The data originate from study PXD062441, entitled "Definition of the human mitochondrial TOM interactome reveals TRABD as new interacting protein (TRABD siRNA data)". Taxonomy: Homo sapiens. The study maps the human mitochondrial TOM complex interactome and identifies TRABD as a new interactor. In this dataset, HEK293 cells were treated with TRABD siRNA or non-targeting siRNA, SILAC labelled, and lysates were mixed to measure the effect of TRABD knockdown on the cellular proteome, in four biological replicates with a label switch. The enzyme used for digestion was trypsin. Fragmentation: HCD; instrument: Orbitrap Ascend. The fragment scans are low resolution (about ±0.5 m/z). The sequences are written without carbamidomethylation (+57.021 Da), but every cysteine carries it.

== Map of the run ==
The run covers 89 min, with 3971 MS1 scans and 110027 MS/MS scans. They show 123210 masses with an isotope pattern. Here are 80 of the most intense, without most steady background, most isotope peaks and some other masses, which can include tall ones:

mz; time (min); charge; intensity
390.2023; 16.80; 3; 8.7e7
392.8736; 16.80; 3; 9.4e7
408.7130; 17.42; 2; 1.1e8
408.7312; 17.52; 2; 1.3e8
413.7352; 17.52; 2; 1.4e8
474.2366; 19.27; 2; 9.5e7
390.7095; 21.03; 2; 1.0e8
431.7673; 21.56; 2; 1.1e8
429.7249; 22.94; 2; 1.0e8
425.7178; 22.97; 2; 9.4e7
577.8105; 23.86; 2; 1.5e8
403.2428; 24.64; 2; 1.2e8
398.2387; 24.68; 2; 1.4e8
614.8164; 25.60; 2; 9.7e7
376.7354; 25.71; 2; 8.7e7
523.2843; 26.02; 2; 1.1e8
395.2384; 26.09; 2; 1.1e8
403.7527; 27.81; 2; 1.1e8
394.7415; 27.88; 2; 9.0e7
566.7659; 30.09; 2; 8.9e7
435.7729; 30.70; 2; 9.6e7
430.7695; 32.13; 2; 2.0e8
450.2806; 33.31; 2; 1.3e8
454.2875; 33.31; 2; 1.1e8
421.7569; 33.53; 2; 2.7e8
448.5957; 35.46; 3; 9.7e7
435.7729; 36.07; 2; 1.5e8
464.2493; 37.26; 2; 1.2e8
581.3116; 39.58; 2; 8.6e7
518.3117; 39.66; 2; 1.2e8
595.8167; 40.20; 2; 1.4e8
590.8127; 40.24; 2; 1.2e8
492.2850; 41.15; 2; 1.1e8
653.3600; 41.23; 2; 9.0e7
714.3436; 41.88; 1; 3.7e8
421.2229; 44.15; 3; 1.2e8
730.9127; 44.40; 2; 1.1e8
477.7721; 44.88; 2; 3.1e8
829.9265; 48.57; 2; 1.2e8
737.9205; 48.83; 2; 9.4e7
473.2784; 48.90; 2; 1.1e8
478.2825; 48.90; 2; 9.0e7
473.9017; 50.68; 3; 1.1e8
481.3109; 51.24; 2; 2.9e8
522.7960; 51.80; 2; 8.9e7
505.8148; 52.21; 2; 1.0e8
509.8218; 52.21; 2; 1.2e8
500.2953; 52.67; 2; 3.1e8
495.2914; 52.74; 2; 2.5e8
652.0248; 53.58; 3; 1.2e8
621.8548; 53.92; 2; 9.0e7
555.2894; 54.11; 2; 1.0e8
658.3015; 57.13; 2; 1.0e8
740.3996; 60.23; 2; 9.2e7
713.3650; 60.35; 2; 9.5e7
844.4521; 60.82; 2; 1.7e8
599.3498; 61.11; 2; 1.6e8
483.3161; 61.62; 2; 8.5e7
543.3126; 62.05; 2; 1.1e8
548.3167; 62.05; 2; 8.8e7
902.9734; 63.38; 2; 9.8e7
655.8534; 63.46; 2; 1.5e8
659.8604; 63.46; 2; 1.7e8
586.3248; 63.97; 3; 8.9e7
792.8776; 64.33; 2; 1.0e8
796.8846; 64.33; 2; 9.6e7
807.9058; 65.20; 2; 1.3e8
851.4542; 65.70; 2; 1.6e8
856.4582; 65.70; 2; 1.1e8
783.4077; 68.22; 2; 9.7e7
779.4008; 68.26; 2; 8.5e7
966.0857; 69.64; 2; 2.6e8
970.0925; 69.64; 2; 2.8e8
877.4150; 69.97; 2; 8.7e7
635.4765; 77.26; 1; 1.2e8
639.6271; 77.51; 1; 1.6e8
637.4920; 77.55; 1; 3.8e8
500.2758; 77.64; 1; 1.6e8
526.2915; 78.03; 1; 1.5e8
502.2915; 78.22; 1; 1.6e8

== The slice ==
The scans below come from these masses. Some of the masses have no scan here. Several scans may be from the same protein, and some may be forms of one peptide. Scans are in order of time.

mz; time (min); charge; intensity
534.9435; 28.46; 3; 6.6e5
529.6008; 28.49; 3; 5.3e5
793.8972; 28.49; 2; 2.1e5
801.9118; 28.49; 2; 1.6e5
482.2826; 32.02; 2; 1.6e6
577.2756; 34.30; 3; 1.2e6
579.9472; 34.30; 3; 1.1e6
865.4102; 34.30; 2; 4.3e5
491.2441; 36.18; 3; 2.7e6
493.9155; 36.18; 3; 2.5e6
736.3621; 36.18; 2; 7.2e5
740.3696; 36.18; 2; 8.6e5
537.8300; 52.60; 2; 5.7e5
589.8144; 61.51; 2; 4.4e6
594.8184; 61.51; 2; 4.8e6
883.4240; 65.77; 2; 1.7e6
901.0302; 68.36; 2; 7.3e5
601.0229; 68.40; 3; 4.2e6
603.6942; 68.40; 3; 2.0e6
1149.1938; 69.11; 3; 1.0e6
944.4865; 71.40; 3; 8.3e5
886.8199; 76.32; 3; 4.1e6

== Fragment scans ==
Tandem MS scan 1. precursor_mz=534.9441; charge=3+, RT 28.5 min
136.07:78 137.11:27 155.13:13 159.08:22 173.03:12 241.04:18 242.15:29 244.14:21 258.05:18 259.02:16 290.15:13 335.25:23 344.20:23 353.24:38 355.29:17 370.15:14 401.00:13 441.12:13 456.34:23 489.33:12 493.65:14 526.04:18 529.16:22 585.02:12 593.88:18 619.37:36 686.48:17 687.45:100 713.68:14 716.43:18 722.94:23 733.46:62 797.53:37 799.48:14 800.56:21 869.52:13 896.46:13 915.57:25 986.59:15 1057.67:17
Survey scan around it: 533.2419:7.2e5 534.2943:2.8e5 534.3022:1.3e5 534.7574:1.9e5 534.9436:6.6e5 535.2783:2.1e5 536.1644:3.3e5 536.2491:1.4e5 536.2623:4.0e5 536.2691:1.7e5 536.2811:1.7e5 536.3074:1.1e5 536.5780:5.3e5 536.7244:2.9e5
Best candidate: SAEEEAADLPTK(+8.01)PTK(+8.01)
Certainty: 99%
Could also be: none close
From: PEST proteolytic signal-containing nuclear protein (PCNP, Q8WW12)
Assignments:
* 155.13 = y1
* 159.08 = b2
* 335.25 = y3-H2O
* 344.20 = y6 2+
* 353.24 = y3
* 401.00 = y7 2+
* 489.33 = y4
* 585.02 = y11-H2O 2+
* 593.88 = y11 2+
* 687.45 = y6
* 722.94 = y13 2+
* 800.56 = y7
* 915.57 = y8
* 986.59 = y9
* 1057.67 = y10

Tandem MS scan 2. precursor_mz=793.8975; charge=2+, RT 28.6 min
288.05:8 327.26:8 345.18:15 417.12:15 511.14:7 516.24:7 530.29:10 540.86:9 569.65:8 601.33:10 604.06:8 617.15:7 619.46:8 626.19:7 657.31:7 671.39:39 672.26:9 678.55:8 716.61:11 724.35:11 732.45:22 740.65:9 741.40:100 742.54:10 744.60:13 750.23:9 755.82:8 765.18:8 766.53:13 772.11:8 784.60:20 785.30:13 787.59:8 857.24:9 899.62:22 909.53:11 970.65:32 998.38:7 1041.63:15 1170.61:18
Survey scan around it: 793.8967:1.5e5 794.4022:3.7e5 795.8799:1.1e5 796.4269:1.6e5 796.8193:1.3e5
Against scan 1, this peptide measures about 16.03 Da lighter. Moved by the same mass: that scan's y6 to 671.39, y7 to 784.60, y8 to 899.62, y9 to 970.65, y10 to 1041.63.
Best candidate: SAEEEAADLPTKPTK
Certainty: 99%
Could also be: none close
From: PEST proteolytic signal-containing nuclear protein (PCNP, Q8WW12)
Assignments:
* 288.05 = b3
* 327.26 = y3-H2O
* 345.18 = y3
* 417.12 = b4
* 617.15 = b6
* 671.39 = y6
* 672.26 = y6 13C
* 741.40 = y14-H2O 2+
* 766.53 = y7-H2O
* 784.60 = y7
* 899.62 = y8
* 970.65 = y9
* 1041.63 = y10
* 1170.61 = y11

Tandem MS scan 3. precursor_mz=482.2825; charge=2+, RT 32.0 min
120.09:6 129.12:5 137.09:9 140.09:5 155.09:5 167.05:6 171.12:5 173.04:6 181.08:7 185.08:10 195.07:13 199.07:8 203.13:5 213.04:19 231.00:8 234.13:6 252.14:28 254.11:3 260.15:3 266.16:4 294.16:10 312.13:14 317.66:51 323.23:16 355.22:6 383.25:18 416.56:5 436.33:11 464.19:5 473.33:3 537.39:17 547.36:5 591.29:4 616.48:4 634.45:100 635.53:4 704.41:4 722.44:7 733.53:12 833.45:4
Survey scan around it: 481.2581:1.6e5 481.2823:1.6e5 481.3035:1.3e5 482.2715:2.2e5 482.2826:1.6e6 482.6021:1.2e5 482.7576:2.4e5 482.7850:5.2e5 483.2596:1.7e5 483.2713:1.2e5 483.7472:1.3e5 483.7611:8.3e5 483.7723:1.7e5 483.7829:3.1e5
Best candidate: ETVPTLAPK(+8.01)
Certainty: 99%
Could also be: none close
From: PEST proteolytic signal-containing nuclear protein (PCNP, Q8WW12)
Assignments:
* 137.09 = y1-H2O
* 155.09 = y1
* 203.13 = a2
* 213.04 = b2-H2O
* 231.00 = b2
* 234.13 = y2-H2O
* 252.14 = y2
* 312.13 = b3-H2O
* 317.66 = y6 2+
* 323.23 = y3
* 436.33 = y4
* 473.33 = precursor-H2O 2+
* 537.39 = y5
* 616.48 = y6-H2O
* 634.45 = y6
* 635.53 = y6 13C
* 733.53 = y7

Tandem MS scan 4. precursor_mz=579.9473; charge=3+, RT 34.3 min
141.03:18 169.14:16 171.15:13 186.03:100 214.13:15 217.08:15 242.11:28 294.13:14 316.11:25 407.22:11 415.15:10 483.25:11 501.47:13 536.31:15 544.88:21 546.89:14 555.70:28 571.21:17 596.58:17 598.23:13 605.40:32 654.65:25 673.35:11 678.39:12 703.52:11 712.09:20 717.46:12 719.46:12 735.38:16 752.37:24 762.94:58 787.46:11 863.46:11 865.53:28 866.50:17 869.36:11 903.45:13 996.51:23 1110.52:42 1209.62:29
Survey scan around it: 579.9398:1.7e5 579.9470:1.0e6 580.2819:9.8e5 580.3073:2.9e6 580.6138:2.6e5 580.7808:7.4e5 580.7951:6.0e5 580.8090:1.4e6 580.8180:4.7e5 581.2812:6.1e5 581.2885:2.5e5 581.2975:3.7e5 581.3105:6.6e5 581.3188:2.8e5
Best candidate: NVTDVVNTCHDAGISK(+8.01)
Certainty: 99%
Could also be: none close
From: RNA-splicing ligase RtcB homolog (RTCB, Q9Y3I0)
Assignments:
* 186.03 = a2
* 214.13 = b2
* 242.11 = y2
* 483.25 = y5
* 546.89 = y10-H2O 2+
* 555.70 = y10 2+
* 571.21 = b10 2+
* 598.23 = y6
* 605.40 = y11 2+
* 654.65 = y12 2+ or b12-H2O 2+
* 703.52 = y13-H2O 2+
* 717.46 = y7-H2O
* 735.38 = y7
* 762.94 = y14 2+
* 996.51 = y9
* 1110.52 = y10
* 1209.62 = y11

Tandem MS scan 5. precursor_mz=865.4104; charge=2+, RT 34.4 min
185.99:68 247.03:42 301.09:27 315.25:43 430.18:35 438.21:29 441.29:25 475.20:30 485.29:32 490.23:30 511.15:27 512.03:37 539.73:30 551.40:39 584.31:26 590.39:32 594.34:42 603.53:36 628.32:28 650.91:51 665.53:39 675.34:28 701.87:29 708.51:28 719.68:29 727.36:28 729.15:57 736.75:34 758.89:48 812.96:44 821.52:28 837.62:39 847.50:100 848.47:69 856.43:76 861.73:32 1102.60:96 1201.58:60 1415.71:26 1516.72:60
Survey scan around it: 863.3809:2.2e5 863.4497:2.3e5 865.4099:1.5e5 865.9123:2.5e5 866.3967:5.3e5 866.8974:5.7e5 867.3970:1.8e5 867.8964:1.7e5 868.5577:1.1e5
Against scan 4, this peptide measures about 8.01 Da lighter. Shifted by that mass: that scan's y5 to 475.20, y6 to 590.39, y7 to 727.36, y10 to 1102.60, y11 to 1201.58.
Best candidate: NVTDVVNTCHDAGISK
Certainty: 99%
Could also be: none close
From: RNA-splicing ligase RtcB homolog (RTCB, Q9Y3I0)
Assignments:
* 185.99 = a2
* 315.25 = b3
* 430.18 = b4
* 475.20 = y5
* 511.15 = b5-H2O
* 590.39 = y6
* 628.32 = b6
* 650.91 = y12 2+
* 708.51 = y13 2+
* 727.36 = y7
* 758.89 = y14 2+
* 856.43 = precursor-H2O 2+
* 1102.60 = y10
* 1201.58 = y11
* 1415.71 = y13
* 1516.72 = y14

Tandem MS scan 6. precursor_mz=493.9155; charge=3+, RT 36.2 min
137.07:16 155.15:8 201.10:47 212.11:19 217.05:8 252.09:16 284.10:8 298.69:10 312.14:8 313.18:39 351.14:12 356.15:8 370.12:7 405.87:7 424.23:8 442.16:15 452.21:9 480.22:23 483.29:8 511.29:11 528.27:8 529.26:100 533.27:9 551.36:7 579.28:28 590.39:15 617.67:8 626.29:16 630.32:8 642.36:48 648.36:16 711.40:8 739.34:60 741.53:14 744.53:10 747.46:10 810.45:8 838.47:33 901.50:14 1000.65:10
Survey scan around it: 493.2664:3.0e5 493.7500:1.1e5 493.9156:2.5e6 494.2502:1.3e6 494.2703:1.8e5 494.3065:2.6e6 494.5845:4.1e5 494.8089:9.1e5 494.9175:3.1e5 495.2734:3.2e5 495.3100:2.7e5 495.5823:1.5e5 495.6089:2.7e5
Best candidate: DLNHVCVISETGK(+8.01)
Certainty: 99%
Could also be: none close
From: Hypoxanthine-guanine phosphoribosyltransferase (HPRT1, P00492)
Assignments:
* 137.07 = y1-H2O
* 155.15 = y1
* 201.10 = a2
* 212.11 = y2
* 313.18 = y3
* 370.12 = b6 2+
* 424.23 = y4-H2O
* 442.16 = y4
* 452.21 = a4
* 480.22 = b4
* 529.26 = y5
* 551.36 = a5
* 579.28 = b5
* 642.36 = y6
* 739.34 = b6
* 741.53 = y7
* 838.47 = b7
* 901.50 = y8
* 1000.65 = y9

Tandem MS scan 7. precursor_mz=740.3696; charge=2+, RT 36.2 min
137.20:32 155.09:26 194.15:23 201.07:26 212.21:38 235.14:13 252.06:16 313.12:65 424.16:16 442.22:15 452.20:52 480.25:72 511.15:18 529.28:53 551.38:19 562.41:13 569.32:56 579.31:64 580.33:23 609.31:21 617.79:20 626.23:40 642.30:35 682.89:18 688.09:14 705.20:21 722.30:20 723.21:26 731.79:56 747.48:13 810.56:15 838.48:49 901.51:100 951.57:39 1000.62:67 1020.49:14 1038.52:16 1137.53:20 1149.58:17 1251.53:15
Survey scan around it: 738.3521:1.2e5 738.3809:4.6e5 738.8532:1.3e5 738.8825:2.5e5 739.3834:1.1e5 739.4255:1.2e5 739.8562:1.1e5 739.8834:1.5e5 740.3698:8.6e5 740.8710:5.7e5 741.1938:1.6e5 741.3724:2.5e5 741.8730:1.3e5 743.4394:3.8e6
Same neutral mass as scan 6, at another charge and at about the same time. The peaks in common include that scan's y1, y2, y3, y4, y5, y6, y8 and y9.
Best candidate: DLNHVCVISETGK(+8.01)
Certainty: 99%
Could also be: none close
From: Hypoxanthine-guanine phosphoribosyltransferase (HPRT1, P00492)
Assignments:
* 137.20 = y1-H2O
* 155.09 = y1
* 194.15 = y2-H2O
* 201.07 = a2
* 212.21 = y2
* 313.12 = y3
* 424.16 = y4-H2O
* 442.22 = y4
* 452.20 = a4
* 480.25 = b4
* 529.28 = y5
* 551.38 = a5
* 562.41 = b5-NH3
* 569.32 = y10 2+
* 579.31 = b5
* 580.33 = b5 13C
* 626.23 = y11 2+
* 642.30 = y6
* 682.89 = y12 2+
* 722.30 = b6-NH3
* 731.79 = precursor-H2O 2+
* 838.48 = b7
* 901.51 = y8
* 951.57 = b8
* 1000.62 = y9
* 1020.49 = b9-H2O
* 1038.52 = b9
* 1137.53 = y10
* 1149.58 = b10-H2O
* 1251.53 = y11 or b11-NH3

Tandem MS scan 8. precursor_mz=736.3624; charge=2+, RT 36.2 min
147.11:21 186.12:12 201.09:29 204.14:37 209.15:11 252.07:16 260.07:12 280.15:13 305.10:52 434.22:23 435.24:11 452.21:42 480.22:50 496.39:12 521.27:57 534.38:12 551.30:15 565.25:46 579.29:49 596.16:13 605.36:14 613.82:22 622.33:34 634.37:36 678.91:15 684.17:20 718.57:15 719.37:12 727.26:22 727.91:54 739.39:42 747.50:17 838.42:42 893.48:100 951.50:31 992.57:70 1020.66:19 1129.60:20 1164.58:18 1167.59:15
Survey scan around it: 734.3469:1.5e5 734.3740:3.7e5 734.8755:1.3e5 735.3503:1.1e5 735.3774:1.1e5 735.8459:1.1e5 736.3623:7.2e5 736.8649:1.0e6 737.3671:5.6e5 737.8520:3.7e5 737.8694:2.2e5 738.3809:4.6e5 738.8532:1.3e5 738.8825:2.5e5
Against scan 7, the neutral mass is about 8.01 Da lighter. Shared peaks include scan 7's b4, b5, b7 and b8. Moved by the same mass: scan 7's y1 to 147.11, y2 to 204.14, y3 to 305.10, y4 to 434.22, y5 to 521.27.
Best candidate: DLNHVCVISETGK
Certainty: 99%
Could also be: none close
From: Hypoxanthine-guanine phosphoribosyltransferase (HPRT1, P00492)
Assignments:
* 147.11 = y1
* 186.12 = y2-H2O
* 201.09 = a2
* 204.14 = y2
* 305.10 = y3
* 434.22 = y4
* 452.21 = a4
* 480.22 = b4
* 521.27 = y5
* 551.30 = a5
* 565.25 = y10 2+
* 579.29 = b5
* 622.33 = y11 2+
* 634.37 = y6
* 678.91 = y12 2+
* 727.26 = precursor-H2O 2+
* 739.39 = b6
* 838.42 = b7
* 893.48 = y8
* 951.50 = b8
* 992.57 = y9
* 1129.60 = y10
* 1167.59 = b10

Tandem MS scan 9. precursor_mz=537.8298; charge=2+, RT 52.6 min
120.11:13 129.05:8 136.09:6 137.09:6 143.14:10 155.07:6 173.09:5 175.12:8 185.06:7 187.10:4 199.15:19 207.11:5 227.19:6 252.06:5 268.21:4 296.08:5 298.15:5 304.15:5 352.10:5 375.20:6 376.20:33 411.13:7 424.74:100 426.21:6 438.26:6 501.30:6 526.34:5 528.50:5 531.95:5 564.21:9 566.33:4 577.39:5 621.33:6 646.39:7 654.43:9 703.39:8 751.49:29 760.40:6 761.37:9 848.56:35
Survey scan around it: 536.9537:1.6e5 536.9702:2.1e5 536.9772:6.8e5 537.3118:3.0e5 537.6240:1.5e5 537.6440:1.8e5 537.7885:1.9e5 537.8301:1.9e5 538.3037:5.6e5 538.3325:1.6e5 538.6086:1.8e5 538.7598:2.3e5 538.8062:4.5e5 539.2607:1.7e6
Best candidate: LIPPQDILR(+10.01)
Certainty: 99%
Could also be: none close
From: Exocyst complex component 4 (EXOC4, Q96A65)
Assignments:
* 185.06 = y1
* 199.15 = a2
* 227.19 = b2
* 298.15 = y2
* 376.20 = y6 2+
* 424.74 = y7 2+
* 526.34 = y4
* 646.39 = b6-H2O
* 654.43 = y5
* 751.49 = y6
* 760.40 = b7-NH3
* 848.56 = y7

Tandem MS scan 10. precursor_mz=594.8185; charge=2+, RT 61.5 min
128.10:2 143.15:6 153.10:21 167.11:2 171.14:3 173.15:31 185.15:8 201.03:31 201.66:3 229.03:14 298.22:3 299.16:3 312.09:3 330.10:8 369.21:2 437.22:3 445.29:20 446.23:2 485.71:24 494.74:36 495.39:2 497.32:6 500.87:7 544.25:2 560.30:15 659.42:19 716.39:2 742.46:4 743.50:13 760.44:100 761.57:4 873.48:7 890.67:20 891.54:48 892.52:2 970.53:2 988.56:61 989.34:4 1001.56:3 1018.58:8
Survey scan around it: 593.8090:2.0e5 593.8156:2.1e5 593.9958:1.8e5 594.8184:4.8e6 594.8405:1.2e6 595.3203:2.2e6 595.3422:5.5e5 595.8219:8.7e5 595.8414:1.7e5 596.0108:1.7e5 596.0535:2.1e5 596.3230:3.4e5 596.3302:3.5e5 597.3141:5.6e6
Best candidate: SIPMTVDFIR(+10.01)
Certainty: 99%
Could also be: none close
From: Hypoxanthine-guanine phosphoribosyltransferase (HPRT1, P00492)
Assignments:
* 167.11 = y1-H2O
* 173.15 = a2
* 185.15 = y1
* 201.03 = b2
* 445.29 = y3
* 485.71 = y8-H2O 2+
* 494.74 = y8 2+
* 560.30 = y4
* 659.42 = y5
* 716.39 = a7
* 742.46 = y6-H2O
* 743.50 = y6-NH3
* 760.44 = y6
* 761.57 = y6 13C
* 891.54 = y7
* 892.52 = y7 13C
* 970.53 = y8-H2O
* 988.56 = y8

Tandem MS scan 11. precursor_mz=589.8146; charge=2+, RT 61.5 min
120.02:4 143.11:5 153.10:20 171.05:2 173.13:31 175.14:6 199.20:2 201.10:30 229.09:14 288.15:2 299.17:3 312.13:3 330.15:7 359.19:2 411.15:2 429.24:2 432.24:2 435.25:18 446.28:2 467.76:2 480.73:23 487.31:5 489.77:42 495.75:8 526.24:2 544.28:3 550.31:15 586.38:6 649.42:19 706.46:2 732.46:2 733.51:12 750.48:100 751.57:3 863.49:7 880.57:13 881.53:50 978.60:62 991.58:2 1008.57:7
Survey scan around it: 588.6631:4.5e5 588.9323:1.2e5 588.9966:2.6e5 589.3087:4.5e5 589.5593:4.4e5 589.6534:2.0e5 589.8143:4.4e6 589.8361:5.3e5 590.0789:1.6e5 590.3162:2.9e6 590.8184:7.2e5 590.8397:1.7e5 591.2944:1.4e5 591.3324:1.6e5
Relative to scan 10, the neutral mass is about 10.01 Da lighter. The peaks in common include that scan's b2. Shifted by that mass: scan 10's y1 to 175.14, y3 to 435.25, y4 to 550.31, y5 to 649.42, y6 to 750.48.
Best candidate: SIPMTVDFIR
Certainty: 99%
Could also be: none close
From: Hypoxanthine-guanine phosphoribosyltransferase (HPRT1, P00492)
Assignments:
* 120.02 = immonium F
* 173.13 = a2
* 175.14 = y1
* 201.10 = b2
* 288.15 = y2
* 411.15 = b4-H2O
* 429.24 = b4
* 432.24 = y7-H2O 2+
* 435.25 = y3
* 480.73 = y8-H2O 2+
* 489.77 = y8 2+
* 550.31 = y4
* 649.42 = y5
* 732.46 = y6-H2O
* 733.51 = y6-NH3
* 750.48 = y6
* 751.57 = y6 13C
* 881.53 = y7
* 978.60 = y8

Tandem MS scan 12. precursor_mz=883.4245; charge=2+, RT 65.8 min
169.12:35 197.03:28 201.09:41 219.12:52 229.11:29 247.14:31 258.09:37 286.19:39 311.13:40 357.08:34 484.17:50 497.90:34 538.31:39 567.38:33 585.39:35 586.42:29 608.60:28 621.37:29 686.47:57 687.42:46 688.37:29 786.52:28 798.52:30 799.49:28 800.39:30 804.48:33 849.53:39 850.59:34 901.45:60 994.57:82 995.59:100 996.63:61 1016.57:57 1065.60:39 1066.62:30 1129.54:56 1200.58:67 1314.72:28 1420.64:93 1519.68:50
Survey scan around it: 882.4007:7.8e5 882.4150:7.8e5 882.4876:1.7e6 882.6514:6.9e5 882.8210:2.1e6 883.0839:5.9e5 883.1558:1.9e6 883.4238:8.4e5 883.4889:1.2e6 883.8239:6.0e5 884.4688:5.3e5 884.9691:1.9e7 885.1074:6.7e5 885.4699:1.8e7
Best candidate: FVVGYALDYNEYFR(+10.01)
Certainty: 90%
Could also be: none close
From: Hypoxanthine-guanine phosphoribosyltransferase (HPRT1, P00492) (or a close relative)
Assignments:
* 219.12 = a2
* 229.11 = b2-H2O
* 247.14 = b2
* 538.31 = a5
* 901.45 = y6
* 1016.57 = y7
* 1129.54 = y8
* 1200.58 = y9
* 1420.64 = y11
* 1519.68 = y12

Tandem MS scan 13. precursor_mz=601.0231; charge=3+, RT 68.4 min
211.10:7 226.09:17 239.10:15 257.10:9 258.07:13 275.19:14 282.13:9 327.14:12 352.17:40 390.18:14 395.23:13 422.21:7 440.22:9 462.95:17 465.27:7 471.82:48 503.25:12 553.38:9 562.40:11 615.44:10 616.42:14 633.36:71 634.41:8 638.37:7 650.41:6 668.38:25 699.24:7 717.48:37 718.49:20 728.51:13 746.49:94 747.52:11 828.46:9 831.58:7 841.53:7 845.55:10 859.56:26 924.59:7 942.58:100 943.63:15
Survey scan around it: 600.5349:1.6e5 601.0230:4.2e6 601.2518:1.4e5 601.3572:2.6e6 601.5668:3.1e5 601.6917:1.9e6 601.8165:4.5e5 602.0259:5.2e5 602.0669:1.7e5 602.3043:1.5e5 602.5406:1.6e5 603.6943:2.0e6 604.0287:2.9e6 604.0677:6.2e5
Best candidate: THLPLALLPQTLLDQK
Certainty: 99%
Could also be: none close
From: Sulfotransferase 1A1 (SULT1A1, P50225) (or a close relative)
Assignments:
* 211.10 = a2
* 239.10 = b2
* 257.10 = y2-H2O
* 275.19 = y2
* 352.17 = b3
* 390.18 = y3
* 462.95 = y8-H2O 2+
* 471.82 = y8 2+
* 503.25 = y4
* 562.40 = b5
* 615.44 = b6-H2O
* 616.42 = y5
* 633.36 = b6
* 634.41 = b6 13C
* 717.48 = y6
* 728.51 = b7-H2O
* 746.49 = b7
* 747.52 = b7 13C
* 828.46 = y7-NH3 or b15 2+
* 831.58 = a8
* 845.55 = y7
* 859.56 = b8
* 924.59 = y8-H2O
* 942.58 = y8
* 943.63 = y8 13C

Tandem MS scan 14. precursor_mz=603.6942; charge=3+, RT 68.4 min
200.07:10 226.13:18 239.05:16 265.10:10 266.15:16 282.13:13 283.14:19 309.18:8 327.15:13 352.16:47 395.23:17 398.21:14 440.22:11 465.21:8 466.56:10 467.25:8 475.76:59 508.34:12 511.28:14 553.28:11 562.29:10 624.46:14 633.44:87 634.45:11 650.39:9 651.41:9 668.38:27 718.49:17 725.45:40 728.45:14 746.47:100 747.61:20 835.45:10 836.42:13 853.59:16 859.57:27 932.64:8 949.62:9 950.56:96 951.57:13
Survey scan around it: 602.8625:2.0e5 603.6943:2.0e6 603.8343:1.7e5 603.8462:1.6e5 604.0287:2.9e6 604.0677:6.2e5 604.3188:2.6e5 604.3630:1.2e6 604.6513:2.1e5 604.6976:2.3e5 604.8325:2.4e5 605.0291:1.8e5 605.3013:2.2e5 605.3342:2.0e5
Relative to scan 13, this peptide measures about 8.01 Da heavier. Shared peaks include that scan's b2, b3, b5, b6, b7 and b8. Moved by the same mass: that scan's y2 to 283.14, y3 to 398.21, y4 to 511.28, y6 to 725.45, y7 to 853.59.
Best candidate: THLPLALLPQTLLDQK(+8.01)
Certainty: 99%
Could also be: none close
From: Sulfotransferase 1A1 (SULT1A1, P50225) (or a close relative)
Assignments:
* 239.05 = b2
* 266.15 = y2-NH3
* 283.14 = y2
* 352.16 = b3
* 398.21 = y3
* 475.76 = y8 2+
* 511.28 = y4
* 562.29 = b5
* 624.46 = y5 or y11 2+
* 633.44 = b6
* 634.45 = b6 13C
* 650.39 = b12 2+
* 718.49 = a7
* 725.45 = y6
* 728.45 = b7-H2O
* 746.47 = b7
* 747.61 = b7 13C
* 835.45 = y7-H2O
* 853.59 = y7
* 859.57 = b8
* 950.56 = y8
* 951.57 = y8 13C

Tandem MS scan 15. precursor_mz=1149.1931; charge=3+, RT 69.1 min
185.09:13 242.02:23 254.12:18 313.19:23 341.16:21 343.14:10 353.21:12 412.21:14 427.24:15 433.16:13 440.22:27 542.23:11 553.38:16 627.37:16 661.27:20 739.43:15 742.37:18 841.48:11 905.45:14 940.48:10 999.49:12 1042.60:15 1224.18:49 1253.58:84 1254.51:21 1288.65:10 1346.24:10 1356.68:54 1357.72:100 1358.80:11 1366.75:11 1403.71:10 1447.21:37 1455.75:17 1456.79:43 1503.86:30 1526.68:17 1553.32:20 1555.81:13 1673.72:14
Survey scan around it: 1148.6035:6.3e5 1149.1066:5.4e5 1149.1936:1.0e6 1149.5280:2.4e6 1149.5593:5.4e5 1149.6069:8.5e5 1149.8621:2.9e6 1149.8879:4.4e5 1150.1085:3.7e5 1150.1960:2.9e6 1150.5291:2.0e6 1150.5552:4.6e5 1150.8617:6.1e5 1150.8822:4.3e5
Best candidate: SPGVVISDDEPGYDLDLFCIPNHYAEDLER(+10.01)
Certainty: 99%
Could also be: none close
From: Hypoxanthine-guanine phosphoribosyltransferase (HPRT1, P00492)
Assignments:
* 185.09 = y1 or b2
* 242.02 = b3
* 313.19 = a4
* 341.16 = b4
* 412.21 = a5
* 427.24 = y3
* 440.22 = b5
* 542.23 = y4
* 553.38 = b6
* 627.37 = y10 2+
* 742.37 = y6
* 905.45 = y7
* 999.49 = b10
* 1042.60 = y8
* 1224.18 = y20 2+
* 1253.58 = y10
* 1254.51 = y10 13C
* 1288.65 = y21 2+ or a13
* 1346.24 = y22 2+
* 1366.75 = y11
* 1403.71 = y23 2+
* 1447.21 = y24 2+
* 1503.86 = y25 2+
* 1526.68 = y12
* 1553.32 = y26 2+
* 1673.72 = y13

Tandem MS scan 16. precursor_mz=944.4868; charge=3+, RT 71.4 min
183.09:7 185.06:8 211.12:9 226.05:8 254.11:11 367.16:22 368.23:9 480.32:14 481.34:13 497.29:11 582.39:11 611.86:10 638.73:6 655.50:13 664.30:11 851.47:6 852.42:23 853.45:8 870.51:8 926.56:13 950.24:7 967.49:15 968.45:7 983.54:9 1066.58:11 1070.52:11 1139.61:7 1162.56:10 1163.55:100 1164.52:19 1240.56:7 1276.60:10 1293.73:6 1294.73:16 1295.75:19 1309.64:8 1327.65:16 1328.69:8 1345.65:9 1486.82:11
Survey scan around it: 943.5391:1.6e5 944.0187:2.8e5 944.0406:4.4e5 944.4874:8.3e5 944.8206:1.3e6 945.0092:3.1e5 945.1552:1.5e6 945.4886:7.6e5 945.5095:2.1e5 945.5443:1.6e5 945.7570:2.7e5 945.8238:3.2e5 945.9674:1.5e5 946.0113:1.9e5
Best candidate: VIFHPEFLSSTSPLLPVDYEEFVR(+10.01)
Certainty: 90%
Could also be: none close
From: Glycogen [starch] synthase, muscle (GYS1, P13807)
Assignments:
* 185.06 = y1
* 497.29 = b4
* 582.39 = y9 2+
* 638.73 = y10 2+
* 664.30 = b12-H2O 2+
* 852.42 = y6
* 853.45 = y6 13C
* 870.51 = b7
* 967.49 = y7
* 968.45 = y7 13C
* 983.54 = b8
* 1066.58 = y8
* 1070.52 = b9
* 1139.61 = b10-H2O
* 1163.55 = y9
* 1164.52 = y9 13C
* 1240.56 = b11-H2O
* 1276.60 = y10
* 1327.65 = b12-H2O
* 1328.69 = b12-H2O 13C
* 1345.65 = b12
* 1486.82 = y12

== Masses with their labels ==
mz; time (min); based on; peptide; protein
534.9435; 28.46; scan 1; SAEEEAADLPTK(+8.01)PTK(+8.01); PCNP
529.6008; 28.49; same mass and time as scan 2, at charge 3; SAEEEAADLPTKPTK; PCNP
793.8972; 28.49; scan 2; SAEEEAADLPTKPTK; PCNP
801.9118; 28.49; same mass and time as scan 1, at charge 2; SAEEEAADLPTK(+8.01)PTK(+8.01); PCNP
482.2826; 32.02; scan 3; ETVPTLAPK(+8.01); PCNP
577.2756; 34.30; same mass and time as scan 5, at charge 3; NVTDVVNTCHDAGISK; RTCB
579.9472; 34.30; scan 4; NVTDVVNTCHDAGISK(+8.01); RTCB
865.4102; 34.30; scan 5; NVTDVVNTCHDAGISK; RTCB
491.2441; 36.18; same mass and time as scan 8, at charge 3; DLNHVCVISETGK; HPRT1
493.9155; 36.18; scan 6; DLNHVCVISETGK(+8.01); HPRT1
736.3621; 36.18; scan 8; DLNHVCVISETGK; HPRT1
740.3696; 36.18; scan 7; DLNHVCVISETGK(+8.01); HPRT1
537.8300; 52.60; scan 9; LIPPQDILR(+10.01); EXOC4
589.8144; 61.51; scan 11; SIPMTVDFIR; HPRT1
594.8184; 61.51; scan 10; SIPMTVDFIR(+10.01); HPRT1
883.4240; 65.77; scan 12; FVVGYALDYNEYFR(+10.01); HPRT1 (or a close relative)
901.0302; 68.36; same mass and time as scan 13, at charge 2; THLPLALLPQTLLDQK; SULT1A1 (or a close relative)
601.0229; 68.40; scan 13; THLPLALLPQTLLDQK; SULT1A1 (or a close relative)
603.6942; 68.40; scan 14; THLPLALLPQTLLDQK(+8.01); SULT1A1 (or a close relative)
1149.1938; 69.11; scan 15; SPGVVISDDEPGYDLDLFCIPNHYAEDLER(+10.01); HPRT1
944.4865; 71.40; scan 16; VIFHPEFLSSTSPLLPVDYEEFVR(+10.01); GYS1
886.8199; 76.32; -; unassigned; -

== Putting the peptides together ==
- Scans 1, 2 and 3: 2 peptides of PEST proteolytic signal-containing nuclear protein (PCNP, Q8WW12). These scans cover residues 53-67 and 97-105 of its 178 residues.
- Scans 6, 7, 8, 10, 11, 12 and 15: 4 peptides of Hypoxanthine-guanine phosphoribosyltransferase (HPRT1, P00492). These scans cover residues 5-34, 92-101 and 187-213 of its 218 residues. 1 of the peptides could also come from a close relative.